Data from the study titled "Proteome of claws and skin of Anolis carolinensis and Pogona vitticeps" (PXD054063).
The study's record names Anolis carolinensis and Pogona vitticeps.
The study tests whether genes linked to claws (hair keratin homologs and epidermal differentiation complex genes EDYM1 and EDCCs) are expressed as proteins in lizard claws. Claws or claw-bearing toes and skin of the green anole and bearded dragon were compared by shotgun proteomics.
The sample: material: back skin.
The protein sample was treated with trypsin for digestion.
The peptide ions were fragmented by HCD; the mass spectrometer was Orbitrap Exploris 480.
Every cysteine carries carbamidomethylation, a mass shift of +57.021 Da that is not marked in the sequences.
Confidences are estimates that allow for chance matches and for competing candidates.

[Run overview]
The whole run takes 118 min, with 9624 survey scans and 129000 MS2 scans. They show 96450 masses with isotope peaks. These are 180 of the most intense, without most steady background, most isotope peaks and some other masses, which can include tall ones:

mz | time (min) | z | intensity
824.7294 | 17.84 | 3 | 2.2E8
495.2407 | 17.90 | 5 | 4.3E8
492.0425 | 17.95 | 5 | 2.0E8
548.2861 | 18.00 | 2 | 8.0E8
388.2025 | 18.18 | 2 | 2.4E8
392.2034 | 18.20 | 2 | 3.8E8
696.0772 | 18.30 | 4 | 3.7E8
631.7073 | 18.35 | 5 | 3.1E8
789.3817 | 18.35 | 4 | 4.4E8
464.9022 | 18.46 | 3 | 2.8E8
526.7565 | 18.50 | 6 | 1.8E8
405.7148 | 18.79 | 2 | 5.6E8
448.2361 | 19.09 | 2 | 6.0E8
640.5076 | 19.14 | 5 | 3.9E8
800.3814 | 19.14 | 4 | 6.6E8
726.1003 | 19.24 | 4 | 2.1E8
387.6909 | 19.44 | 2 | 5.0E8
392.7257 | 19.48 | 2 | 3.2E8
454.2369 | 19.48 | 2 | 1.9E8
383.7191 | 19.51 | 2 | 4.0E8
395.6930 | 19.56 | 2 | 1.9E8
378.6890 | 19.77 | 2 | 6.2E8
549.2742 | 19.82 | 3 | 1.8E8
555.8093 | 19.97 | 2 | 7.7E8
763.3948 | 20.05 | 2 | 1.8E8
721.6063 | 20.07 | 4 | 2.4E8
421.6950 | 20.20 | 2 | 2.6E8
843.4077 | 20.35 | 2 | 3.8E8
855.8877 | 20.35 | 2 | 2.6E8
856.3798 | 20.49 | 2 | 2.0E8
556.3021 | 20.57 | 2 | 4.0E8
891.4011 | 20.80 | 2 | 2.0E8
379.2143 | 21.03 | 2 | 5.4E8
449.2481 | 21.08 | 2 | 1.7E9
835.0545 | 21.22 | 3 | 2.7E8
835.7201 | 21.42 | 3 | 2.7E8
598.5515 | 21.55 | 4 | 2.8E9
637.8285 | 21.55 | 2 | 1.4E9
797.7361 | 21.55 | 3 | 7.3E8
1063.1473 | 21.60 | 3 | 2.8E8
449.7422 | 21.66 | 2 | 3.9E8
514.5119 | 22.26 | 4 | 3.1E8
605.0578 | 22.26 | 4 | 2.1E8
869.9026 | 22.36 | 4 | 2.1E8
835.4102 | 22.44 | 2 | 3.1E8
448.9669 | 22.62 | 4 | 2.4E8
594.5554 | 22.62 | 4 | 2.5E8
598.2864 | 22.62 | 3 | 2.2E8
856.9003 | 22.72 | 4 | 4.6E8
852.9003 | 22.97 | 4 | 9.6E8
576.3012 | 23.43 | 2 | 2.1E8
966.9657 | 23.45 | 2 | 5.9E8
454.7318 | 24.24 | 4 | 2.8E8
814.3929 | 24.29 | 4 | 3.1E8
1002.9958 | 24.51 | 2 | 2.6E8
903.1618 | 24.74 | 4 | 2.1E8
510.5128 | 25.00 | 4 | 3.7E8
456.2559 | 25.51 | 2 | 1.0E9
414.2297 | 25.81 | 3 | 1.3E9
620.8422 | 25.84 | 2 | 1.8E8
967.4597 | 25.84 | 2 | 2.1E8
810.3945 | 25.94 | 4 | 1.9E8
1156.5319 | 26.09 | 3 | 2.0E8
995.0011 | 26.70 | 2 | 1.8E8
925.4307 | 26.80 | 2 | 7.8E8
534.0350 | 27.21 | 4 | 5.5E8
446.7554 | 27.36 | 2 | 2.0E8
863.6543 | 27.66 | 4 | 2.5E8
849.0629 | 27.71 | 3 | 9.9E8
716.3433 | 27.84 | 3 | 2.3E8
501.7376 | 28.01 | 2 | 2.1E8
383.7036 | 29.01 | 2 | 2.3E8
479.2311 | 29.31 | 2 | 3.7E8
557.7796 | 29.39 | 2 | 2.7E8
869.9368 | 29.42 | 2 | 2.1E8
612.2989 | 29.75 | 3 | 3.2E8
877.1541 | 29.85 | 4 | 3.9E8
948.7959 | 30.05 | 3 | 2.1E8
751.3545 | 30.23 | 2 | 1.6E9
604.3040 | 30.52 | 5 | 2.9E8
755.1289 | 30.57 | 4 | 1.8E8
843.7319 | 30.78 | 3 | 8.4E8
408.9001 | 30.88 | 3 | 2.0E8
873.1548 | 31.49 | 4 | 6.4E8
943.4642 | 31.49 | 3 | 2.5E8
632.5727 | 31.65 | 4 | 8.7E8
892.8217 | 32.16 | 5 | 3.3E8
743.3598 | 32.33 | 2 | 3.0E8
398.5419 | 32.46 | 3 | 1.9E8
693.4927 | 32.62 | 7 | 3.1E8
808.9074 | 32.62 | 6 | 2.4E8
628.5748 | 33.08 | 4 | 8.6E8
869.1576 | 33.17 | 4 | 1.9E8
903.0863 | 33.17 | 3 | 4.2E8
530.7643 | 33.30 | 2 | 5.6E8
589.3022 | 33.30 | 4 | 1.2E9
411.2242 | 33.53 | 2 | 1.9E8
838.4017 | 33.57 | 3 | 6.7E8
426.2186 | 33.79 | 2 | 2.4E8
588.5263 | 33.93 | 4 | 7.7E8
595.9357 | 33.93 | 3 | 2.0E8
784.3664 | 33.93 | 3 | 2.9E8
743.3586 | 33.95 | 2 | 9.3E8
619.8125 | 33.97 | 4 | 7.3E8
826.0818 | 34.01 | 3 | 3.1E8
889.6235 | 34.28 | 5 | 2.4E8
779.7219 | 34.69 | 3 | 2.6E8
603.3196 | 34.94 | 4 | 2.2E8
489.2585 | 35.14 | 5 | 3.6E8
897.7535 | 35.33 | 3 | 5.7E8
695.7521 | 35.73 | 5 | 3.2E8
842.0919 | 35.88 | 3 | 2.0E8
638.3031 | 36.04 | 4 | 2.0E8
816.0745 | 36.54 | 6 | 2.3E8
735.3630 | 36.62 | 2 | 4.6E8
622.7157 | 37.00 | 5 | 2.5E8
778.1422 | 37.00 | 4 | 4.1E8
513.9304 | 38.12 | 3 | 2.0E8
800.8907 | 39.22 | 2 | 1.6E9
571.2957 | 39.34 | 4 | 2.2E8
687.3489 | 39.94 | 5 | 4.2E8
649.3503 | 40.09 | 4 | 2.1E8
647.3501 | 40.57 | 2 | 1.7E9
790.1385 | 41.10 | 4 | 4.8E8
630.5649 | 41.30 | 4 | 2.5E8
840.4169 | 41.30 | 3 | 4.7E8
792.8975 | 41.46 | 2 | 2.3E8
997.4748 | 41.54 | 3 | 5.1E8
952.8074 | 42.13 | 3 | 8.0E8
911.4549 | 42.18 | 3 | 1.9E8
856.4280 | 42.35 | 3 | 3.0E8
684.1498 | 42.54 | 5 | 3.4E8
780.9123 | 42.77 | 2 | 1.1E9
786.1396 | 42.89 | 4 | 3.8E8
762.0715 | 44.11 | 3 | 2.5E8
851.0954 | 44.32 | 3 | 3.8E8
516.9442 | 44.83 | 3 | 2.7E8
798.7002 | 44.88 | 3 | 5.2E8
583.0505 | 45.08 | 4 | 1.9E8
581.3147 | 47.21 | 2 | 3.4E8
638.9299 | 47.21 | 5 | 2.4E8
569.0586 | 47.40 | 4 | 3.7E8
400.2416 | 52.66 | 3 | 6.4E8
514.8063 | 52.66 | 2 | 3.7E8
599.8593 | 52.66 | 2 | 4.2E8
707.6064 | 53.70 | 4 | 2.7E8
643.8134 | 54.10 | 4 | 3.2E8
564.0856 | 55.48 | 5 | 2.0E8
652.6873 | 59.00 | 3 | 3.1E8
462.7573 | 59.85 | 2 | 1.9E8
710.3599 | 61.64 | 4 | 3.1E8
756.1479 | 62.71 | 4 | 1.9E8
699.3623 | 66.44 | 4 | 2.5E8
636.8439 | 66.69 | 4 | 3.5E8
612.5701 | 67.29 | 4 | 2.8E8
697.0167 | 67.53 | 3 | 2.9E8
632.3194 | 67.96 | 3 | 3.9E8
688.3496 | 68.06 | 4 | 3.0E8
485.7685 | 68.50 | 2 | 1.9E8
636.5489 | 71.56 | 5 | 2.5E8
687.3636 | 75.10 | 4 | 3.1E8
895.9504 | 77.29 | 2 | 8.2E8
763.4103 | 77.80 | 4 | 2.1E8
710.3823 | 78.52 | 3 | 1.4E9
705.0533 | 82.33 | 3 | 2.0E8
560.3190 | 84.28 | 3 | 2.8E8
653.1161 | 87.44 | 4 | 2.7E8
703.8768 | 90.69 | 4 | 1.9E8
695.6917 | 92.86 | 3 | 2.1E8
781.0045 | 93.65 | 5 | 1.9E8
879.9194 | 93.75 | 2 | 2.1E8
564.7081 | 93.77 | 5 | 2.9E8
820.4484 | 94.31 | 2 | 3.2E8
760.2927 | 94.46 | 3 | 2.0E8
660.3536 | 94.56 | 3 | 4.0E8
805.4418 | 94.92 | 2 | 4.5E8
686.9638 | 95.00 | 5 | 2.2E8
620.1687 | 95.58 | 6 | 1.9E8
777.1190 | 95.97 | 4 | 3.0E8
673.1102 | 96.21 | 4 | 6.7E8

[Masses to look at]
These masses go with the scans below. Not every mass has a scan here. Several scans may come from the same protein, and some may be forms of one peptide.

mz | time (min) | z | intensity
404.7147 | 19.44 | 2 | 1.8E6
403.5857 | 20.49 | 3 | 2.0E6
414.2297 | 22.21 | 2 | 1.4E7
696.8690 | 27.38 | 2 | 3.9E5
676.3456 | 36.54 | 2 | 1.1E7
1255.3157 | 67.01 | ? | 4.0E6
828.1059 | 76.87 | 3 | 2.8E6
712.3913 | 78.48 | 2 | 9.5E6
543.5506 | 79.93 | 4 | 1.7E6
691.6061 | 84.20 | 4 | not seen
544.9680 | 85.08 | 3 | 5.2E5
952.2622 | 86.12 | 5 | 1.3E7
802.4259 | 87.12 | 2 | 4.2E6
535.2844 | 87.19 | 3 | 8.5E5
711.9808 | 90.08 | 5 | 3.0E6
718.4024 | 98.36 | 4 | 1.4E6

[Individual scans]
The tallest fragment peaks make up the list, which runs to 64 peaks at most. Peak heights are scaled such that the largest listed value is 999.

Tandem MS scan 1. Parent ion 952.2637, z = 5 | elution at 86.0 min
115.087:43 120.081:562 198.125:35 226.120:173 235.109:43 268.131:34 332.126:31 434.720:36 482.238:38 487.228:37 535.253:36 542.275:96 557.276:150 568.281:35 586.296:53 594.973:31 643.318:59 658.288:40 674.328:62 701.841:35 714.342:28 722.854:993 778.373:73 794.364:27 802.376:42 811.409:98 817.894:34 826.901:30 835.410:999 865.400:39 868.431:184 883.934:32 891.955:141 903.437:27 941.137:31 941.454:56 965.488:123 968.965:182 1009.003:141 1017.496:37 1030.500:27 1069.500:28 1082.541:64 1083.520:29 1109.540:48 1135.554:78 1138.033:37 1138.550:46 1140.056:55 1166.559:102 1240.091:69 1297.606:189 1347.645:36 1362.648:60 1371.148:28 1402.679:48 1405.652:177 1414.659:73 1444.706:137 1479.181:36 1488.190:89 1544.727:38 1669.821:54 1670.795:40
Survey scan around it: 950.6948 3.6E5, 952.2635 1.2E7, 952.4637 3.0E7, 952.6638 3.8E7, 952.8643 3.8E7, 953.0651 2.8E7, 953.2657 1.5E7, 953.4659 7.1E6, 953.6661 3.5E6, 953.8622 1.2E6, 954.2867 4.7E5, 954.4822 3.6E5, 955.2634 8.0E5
Ranking: not identified

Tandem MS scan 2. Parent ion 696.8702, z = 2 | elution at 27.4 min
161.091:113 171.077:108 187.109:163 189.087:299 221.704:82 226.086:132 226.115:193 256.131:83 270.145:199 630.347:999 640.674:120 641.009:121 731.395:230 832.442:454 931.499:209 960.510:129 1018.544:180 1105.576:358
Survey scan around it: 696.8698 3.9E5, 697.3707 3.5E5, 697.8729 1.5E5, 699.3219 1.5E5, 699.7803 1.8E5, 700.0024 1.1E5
Ranking: {"TSVSSVTTPPSTTK": "high"}
Peak assignments: 630.347 -> y6 | 731.395 -> y7 | 832.442 -> y8 | 1018.544 -> y10 | 1105.576 -> y11 | 189.087 -> b2 | 171.077 -> b2-18 | 270.145 -> b3-18 | 161.091 -> a2 | 187.109 -> int(SV)

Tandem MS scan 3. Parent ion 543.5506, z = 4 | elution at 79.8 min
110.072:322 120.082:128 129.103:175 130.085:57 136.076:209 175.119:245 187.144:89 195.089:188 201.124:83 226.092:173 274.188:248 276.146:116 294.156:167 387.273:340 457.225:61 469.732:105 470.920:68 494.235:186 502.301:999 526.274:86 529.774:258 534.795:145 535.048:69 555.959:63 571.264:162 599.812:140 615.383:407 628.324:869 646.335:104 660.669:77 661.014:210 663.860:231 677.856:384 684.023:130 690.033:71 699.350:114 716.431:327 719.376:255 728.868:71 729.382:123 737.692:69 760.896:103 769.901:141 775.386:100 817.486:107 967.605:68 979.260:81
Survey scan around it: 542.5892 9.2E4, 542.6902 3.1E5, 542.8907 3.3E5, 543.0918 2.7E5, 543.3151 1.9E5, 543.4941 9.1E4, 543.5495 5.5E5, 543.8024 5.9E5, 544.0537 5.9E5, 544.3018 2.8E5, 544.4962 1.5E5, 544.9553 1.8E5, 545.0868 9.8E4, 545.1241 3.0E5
Ranking: {"HGVYNPNRIFGVTTLDIVR": "high"}
Peak assignments: 175.119 -> y1 | 274.188 -> y2 | 387.273 -> y3 | 502.301 -> y4 | 615.383 -> y5 | 716.431 -> y6 | 817.486 -> y7 | 195.089 -> b2 | 294.156 -> b3 | 457.225 -> b4 | 571.264 -> b5 | 469.732 -> b8^2 | 526.274 -> b9^2 | 599.812 -> b10^2 | 628.324 -> b11^2 | 677.856 -> b12^2 | 276.146 -> b3-18 | 719.376 -> b13-18^2 | 769.901 -> b14-18^2 | 201.124 -> int(VT) | 110.072 -> Imm-H | 120.082 -> Imm-F | 136.076 -> Imm-Y

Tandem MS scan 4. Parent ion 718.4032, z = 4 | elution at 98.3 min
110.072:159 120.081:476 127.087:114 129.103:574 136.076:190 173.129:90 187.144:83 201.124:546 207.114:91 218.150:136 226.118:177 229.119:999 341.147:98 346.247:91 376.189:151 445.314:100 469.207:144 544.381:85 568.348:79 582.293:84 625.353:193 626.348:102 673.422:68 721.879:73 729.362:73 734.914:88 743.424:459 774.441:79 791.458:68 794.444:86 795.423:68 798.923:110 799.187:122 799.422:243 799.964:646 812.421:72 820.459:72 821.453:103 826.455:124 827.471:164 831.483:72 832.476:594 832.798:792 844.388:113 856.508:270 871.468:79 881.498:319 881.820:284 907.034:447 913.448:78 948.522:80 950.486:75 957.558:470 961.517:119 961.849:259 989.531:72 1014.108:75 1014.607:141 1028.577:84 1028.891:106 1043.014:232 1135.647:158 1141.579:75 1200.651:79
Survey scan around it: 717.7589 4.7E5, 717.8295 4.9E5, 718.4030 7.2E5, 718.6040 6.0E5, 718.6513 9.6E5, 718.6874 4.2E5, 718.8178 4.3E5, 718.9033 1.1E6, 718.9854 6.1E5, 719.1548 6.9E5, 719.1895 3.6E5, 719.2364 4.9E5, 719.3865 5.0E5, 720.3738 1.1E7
Ranking: {"VEFPQDQLTTLIGRIQEAGTEVVKAK": "high"}
Peak assignments: 218.150 -> y2 | 346.247 -> y3 | 445.314 -> y4 | 544.381 -> y5 | 673.422 -> y6 | 831.483 -> y8 | 743.424 -> y14^2 | 799.964 -> y15^2 | 856.508 -> y16^2 | 907.034 -> y17^2 | 957.558 -> y18^2 | 1014.108 -> y19^2 | 1135.647 -> y21^2 | 832.476 -> y23^3 | 881.498 -> y24^3 | 229.119 -> b2 | 376.189 -> b3 | 844.388 -> b7 | 129.103 -> y1-18 | 734.914 -> y14-17^2 | 791.458 -> y15-17^2 | 201.124 -> a2 | 226.118 -> int(PQ) | 341.147 -> int(PQD) | 469.207 -> int(PQDQ) | 582.293 -> int(PQDQL) | 120.081 -> Imm-F | 1014.607 -> y19^2 isotope

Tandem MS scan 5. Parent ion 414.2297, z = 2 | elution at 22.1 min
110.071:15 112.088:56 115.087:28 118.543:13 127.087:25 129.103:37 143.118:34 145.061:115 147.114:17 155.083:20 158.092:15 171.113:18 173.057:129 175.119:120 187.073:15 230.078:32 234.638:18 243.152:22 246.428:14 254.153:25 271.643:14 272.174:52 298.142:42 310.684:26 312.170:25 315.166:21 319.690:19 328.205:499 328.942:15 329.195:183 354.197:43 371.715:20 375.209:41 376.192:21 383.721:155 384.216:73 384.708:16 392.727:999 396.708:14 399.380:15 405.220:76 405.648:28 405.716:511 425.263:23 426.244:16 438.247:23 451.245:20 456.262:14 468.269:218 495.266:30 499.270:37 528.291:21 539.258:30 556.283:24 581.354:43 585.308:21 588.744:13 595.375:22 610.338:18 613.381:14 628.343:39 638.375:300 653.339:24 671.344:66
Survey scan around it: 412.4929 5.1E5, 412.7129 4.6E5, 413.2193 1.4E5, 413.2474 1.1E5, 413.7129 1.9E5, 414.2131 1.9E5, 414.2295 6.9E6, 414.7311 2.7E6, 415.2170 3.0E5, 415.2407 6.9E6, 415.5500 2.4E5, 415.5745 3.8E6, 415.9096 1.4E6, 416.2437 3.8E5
Ranking: unassigned

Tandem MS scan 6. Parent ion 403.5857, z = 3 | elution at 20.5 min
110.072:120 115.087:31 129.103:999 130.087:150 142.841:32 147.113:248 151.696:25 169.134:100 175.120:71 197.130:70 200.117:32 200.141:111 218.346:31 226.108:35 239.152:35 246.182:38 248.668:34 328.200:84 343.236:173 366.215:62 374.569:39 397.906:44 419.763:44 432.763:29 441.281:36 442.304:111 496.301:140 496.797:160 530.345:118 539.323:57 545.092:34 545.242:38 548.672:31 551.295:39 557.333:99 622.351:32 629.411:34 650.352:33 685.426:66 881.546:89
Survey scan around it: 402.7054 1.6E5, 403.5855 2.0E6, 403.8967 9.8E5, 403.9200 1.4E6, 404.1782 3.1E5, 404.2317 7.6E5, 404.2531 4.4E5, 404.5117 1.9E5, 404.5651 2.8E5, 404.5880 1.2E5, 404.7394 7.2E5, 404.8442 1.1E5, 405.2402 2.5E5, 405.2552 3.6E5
Ranking: {"AKQPVKDVPVK": "high"}
Peak assignments: 147.113 -> y1 | 246.182 -> y2 | 343.236 -> y3 | 442.304 -> y4 | 557.333 -> y5 | 685.426 -> y6 | 881.546 -> y8 | 441.281 -> y8^2 | 200.141 -> b2 | 328.200 -> b3 | 129.103 -> y1-18 | 130.087 -> y1-17 | 539.323 -> y5-18 | 432.763 -> y8-17^2 | 496.301 -> y9-18^2 | 496.797 -> y9-17^2 | 397.906 -> p-17^3 | 169.134 -> int(PV-28) | 197.130 -> int(PV)

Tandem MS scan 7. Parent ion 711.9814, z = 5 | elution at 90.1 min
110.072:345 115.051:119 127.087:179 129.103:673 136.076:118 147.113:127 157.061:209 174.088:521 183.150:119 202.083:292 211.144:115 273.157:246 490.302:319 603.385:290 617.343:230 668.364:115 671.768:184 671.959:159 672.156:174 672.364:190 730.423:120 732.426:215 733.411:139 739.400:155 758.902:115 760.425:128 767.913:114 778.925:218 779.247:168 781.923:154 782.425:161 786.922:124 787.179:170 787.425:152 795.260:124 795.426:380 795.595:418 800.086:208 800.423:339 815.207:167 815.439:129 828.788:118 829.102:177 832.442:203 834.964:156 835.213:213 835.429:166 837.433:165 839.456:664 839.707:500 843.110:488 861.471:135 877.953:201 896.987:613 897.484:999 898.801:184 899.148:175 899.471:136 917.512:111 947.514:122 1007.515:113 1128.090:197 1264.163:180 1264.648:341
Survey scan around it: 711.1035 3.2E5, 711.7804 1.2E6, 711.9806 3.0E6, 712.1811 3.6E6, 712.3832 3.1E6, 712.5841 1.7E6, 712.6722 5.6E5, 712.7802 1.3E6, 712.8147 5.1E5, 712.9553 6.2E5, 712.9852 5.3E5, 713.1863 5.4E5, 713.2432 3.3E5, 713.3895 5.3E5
Ranking: {"NSPLISHLSLYDIAHTPGVAADLSHIETRAEVK as its M+1 isotope": "low"}
Peak assignments: 147.113 -> y1 | 896.987 -> y17^2 | 947.514 -> y18^2 | 202.083 -> b2 | 129.103 -> y1-18 | 815.439 -> y7-17 | 839.456 -> y16-18^2 | 1007.515 -> y19-17^2 | 1128.090 -> b22-18^2 | 174.088 -> a2 | 110.072 -> Imm-H | 136.076 -> Imm-Y | 897.484 -> y17^2 isotope

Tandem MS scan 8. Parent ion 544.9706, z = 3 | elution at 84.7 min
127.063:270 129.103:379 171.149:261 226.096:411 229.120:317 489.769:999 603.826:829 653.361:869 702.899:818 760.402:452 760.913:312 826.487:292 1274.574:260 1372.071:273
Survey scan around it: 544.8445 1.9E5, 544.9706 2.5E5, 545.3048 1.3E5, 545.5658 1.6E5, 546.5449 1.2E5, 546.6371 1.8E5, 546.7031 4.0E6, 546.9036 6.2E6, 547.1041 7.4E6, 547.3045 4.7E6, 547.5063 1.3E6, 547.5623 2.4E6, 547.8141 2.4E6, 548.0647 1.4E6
Ranking: {"LDVVLDGWQLYRR": "fairly high"}
Peak assignments: 489.769 -> y7^2 | 603.826 -> y9^2 | 653.361 -> y10^2 | 702.899 -> y11^2 | 760.402 -> y12^2 | 229.120 -> b2

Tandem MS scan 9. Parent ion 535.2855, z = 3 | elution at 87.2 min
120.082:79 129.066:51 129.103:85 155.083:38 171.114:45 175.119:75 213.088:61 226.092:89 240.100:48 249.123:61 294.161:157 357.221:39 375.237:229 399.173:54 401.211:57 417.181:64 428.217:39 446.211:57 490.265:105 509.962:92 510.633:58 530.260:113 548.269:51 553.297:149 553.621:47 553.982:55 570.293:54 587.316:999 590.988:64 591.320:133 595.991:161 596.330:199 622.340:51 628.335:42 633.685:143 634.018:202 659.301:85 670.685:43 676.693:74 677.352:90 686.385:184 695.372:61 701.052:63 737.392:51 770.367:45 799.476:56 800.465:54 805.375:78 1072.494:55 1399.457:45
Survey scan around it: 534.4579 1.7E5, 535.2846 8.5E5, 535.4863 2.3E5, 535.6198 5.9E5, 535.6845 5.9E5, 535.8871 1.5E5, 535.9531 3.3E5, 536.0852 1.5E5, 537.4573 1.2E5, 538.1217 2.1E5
Ranking: {"EFTGLEQIVPDVTR": "high"}
Peak assignments: 175.119 -> y1 | 375.237 -> y3 | 490.265 -> y4 | 587.316 -> y5 | 294.161 -> y5^2 | 686.385 -> y6 | 799.476 -> y7 | 548.269 -> b5 | 805.375 -> b7 | 357.221 -> y3-18 | 570.293 -> y5-17 | 417.181 -> b4-18 | 530.260 -> b5-18 | 659.301 -> b6-18 | 249.123 -> a2 | 171.114 -> int(GL) | 213.088 -> int(PD) | 428.217 -> int(GLEQ) | 120.082 -> Imm-F

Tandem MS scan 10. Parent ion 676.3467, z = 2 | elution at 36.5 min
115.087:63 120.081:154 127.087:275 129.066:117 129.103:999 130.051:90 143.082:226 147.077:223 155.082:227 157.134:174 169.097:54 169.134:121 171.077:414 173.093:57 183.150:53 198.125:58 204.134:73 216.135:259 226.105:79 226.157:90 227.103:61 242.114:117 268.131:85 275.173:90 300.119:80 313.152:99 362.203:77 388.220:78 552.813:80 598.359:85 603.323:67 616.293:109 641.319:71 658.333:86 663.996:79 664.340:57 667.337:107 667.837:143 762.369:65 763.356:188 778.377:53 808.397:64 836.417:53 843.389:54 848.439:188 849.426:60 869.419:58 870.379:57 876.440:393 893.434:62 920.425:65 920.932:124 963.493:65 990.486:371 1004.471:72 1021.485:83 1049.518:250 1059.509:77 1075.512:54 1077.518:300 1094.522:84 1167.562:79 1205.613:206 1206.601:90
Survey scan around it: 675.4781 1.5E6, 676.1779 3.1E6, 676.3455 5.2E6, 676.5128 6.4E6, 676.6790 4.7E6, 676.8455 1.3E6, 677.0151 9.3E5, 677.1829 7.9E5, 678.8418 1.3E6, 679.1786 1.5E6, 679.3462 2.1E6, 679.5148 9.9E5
Ranking: {"AICRDFLNSKQ": "high"}
Peak assignments: 147.077 -> y1 | 275.173 -> y2 | 362.203 -> y3 | 1167.562 -> y9 | 616.293 -> b5 | 763.356 -> b6 | 876.440 -> b7 | 990.486 -> b8 | 1077.518 -> b9 | 1205.613 -> b10 | 129.066 -> y1-18 | 130.051 -> y1-17 | 1059.509 -> b9-18 | 157.134 -> a2 | 1049.518 -> a9 | 667.337 -> p-18^2 | 667.837 -> p-17^2 | 120.081 -> Imm-F

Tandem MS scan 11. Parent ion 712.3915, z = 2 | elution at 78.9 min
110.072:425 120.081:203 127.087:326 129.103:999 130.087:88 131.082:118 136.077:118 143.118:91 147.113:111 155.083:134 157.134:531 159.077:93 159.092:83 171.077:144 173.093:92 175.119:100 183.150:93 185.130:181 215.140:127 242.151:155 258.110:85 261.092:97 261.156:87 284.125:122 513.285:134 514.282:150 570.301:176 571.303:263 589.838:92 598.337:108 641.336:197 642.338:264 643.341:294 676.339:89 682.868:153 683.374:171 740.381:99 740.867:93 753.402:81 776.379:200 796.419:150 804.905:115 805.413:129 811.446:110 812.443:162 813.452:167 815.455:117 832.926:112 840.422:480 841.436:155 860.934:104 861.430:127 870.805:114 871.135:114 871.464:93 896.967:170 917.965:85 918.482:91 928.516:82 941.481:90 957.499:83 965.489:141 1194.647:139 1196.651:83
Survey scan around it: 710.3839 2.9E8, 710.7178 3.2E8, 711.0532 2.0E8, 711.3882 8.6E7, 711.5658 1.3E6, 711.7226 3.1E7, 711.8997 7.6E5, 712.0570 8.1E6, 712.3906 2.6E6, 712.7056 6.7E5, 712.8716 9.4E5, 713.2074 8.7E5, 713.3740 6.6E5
Ranking: unassigned

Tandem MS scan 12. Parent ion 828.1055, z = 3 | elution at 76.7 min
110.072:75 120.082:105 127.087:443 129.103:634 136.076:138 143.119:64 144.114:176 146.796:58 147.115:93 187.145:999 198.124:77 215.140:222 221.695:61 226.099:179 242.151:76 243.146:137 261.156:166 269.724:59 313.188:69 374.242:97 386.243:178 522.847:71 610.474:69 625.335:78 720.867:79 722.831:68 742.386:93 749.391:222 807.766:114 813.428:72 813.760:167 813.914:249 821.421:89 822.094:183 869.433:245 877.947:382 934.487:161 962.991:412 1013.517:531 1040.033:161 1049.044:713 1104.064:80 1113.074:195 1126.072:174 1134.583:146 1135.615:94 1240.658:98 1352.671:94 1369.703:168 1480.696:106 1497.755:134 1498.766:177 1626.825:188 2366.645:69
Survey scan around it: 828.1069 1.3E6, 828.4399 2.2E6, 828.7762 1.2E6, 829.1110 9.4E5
Ranking: {"TILEERNQEHVNQLKVM(+15.99)QEK": "low"}
Peak assignments: 147.115 -> y1 | 1369.703 -> y11 | 1498.766 -> y12 | 1626.825 -> y13 | 813.914 -> y13^2 | 1013.517 -> y16^2 | 1134.583 -> y18^2 | 215.140 -> b2 | 1040.033 -> b17^2 | 1104.064 -> b18^2 | 129.103 -> y1-18 | 1126.072 -> y18-17^2 | 187.145 -> a2 | 822.094 -> p-18^3 | 110.072 -> Imm-H

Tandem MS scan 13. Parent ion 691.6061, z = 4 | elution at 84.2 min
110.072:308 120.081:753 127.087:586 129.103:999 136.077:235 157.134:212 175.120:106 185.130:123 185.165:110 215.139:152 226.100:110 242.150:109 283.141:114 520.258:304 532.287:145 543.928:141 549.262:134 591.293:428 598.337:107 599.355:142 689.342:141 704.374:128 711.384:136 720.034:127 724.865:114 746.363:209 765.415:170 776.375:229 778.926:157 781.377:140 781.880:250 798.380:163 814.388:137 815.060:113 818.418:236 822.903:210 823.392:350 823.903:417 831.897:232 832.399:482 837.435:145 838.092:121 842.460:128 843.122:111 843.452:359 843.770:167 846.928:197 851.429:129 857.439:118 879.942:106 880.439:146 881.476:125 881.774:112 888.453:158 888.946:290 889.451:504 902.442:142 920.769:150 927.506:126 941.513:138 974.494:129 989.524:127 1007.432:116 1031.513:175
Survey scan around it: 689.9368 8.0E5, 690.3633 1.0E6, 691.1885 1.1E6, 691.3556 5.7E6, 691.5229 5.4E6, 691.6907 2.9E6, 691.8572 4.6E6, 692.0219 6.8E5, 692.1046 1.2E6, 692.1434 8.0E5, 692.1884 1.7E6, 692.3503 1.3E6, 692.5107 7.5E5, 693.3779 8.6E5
Ranking: {"KPGMTRDDLFNTNATIVANLAAACAK": "fairly high"}
Peak assignments: 520.258 -> y5 | 591.293 -> y6 | 704.374 -> y7 | 818.418 -> y8 | 889.451 -> y9 | 989.524 -> y19^2 | 781.377 -> b14^2 | 831.897 -> b15^2 | 888.453 -> b16^2 | 129.103 -> y1-18 | 822.903 -> b15-18^2 | 823.392 -> b15-17^2 | 879.942 -> b16-17^2 | 120.081 -> Imm-F | 781.880 -> b14^2 isotope | 880.439 -> b16-17^2 isotope

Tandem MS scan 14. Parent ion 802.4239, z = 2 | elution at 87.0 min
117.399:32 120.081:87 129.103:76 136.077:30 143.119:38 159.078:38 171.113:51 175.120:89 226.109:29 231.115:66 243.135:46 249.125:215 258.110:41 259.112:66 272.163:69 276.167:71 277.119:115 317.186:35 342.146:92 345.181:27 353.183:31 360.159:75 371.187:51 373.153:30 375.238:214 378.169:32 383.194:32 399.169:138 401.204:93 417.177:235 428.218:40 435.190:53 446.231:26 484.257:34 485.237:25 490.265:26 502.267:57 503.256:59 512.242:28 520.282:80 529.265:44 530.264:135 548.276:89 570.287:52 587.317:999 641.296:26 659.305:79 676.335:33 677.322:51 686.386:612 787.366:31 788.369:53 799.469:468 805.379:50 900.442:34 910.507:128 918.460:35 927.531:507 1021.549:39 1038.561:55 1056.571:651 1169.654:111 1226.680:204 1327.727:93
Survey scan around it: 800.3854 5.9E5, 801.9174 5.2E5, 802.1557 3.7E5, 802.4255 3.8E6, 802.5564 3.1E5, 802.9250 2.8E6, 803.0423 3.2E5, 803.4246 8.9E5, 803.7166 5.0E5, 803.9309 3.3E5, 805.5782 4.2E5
Same neutral mass as scan 9, in a different charge state and at about the same time. Shared peaks include that scan's b5, b7, y1, y3, y4, y5, y6 and y7.
Ranking: {"EFTGLEQIVPDVTR": "high"}
Peak assignments: 175.120 -> y1 | 276.167 -> y2 | 375.238 -> y3 | 490.265 -> y4 | 587.317 -> y5 | 686.386 -> y6 | 799.469 -> y7 | 927.531 -> y8 | 1056.571 -> y9 | 1169.654 -> y10 | 1226.680 -> y11 | 1327.727 -> y12 | 277.119 -> b2 | 378.169 -> b3 | 435.190 -> b4 | 548.276 -> b5 | 677.322 -> b6 | 805.379 -> b7 | 918.460 -> b8 | 570.287 -> y5-17 | 910.507 -> y8-17 | 1038.561 -> y9-18 | 520.282 -> y9-17^2 | 259.112 -> b2-18 | 360.159 -> b3-18 | 417.177 -> b4-18 | 530.264 -> b5-18 | 659.305 -> b6-18 | 787.366 -> b7-18 | 900.442 -> b8-18 | 249.125 -> a2 | 143.119 -> int(GL-28) | 159.078 -> int(TG) | 171.113 -> int(GL) | 243.135 -> int(LE) | 258.110 -> int(EQ) | 272.163 -> int(TGL) | 401.204 -> int(TGLE) | 428.218 -> int(GLEQ) | 120.081 -> Imm-F

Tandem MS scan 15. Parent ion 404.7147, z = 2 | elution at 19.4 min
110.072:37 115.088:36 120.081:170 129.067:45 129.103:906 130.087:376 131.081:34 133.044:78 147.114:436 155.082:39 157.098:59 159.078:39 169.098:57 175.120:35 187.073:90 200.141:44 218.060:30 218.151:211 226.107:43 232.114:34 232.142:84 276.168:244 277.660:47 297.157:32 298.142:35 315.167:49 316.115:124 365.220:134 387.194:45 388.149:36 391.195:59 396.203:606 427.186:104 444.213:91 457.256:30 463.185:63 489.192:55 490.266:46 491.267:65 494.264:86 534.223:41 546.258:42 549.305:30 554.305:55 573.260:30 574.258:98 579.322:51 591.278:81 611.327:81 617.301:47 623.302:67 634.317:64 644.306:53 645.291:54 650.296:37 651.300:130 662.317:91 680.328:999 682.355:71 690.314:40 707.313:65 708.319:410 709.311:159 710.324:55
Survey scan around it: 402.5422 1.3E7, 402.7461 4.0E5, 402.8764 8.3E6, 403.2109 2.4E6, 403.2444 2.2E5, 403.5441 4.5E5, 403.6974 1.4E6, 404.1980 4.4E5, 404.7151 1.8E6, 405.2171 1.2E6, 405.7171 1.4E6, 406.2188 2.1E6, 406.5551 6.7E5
Ranking: {"KGEEFAK": "high"}
Peak assignments: 147.114 -> y1 | 218.151 -> y2 | 365.220 -> y3 | 494.264 -> y4 | 623.302 -> y5 | 680.328 -> y6 | 315.167 -> b3 | 444.213 -> b4 | 591.278 -> b5 | 662.317 -> b6 | 129.103 -> y1-18 | 130.087 -> y1-17 | 200.141 -> y2-18 | 169.098 -> b2-17 | 297.157 -> b3-18 | 298.142 -> b3-17 | 427.186 -> b4-17 | 573.260 -> b5-18 | 574.258 -> b5-17 | 644.306 -> b6-18 | 645.291 -> b6-17 | 396.203 -> p-17^2 | 159.078 -> int(GE-28) | 187.073 -> int(GE) | 316.115 -> int(GEE) | 463.185 -> int(GEEF) | 120.081 -> Imm-F

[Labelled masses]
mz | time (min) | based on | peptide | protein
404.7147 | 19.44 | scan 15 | KGEEFAK | MDH2
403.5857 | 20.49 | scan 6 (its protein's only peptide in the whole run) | AKQPVKDVPVK | TRDN (rests on one peptide)
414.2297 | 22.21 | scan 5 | unlabelled | -
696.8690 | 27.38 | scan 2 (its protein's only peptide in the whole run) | TSVSSVTTPPSTTK | CACNB1 (rests on one peptide)
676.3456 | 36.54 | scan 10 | AICRDFLNSKQ | COCH
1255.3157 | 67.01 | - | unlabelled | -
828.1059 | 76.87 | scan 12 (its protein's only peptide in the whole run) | TILEERNQEHVNQLKVM(+15.99)QEK (uncertain) | Protein phosphatase 1 regulatory subunit 9A (H9GMQ5), if the peptide is right (rests on one peptide)
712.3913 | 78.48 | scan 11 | unlabelled | -
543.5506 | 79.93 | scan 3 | HGVYNPNRIFGVTTLDIVR | MDH2
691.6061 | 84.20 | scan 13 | KPGMTRDDLFNTNATIVANLAAACAK | MDH2
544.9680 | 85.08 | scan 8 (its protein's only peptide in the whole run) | LDVVLDGWQLYRR | Apolipoprotein A-I-like (A0A6J0V5P4) (rests on one peptide)
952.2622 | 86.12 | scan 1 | unlabelled | -
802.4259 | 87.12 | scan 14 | EFTGLEQIVPDVTR | COCH
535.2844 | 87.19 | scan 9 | EFTGLEQIVPDVTR | COCH
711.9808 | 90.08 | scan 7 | NSPLISHLSLYDIAHTPGVAADLSHIETRAEVK as its M+1 isotope (uncertain) | MDH2, if the peptide is right
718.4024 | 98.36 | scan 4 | VEFPQDQLTTLIGRIQEAGTEVVKAK | MDH2

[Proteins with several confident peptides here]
- Scans 3, 4, 13 and 15: 4 peptides of Malate dehydrogenase (MDH2, A0ABM5EMH6). These scans cover residues 105-130, 158-176, 216-241 and 329-335 of its 338 residues. Scan 7 may belong here too.
- Scans 9, 10 and 14: 2 peptides of Cochlin (COCH, A0A6J0T9C0). These scans cover residues 523-547 of its 547 residues.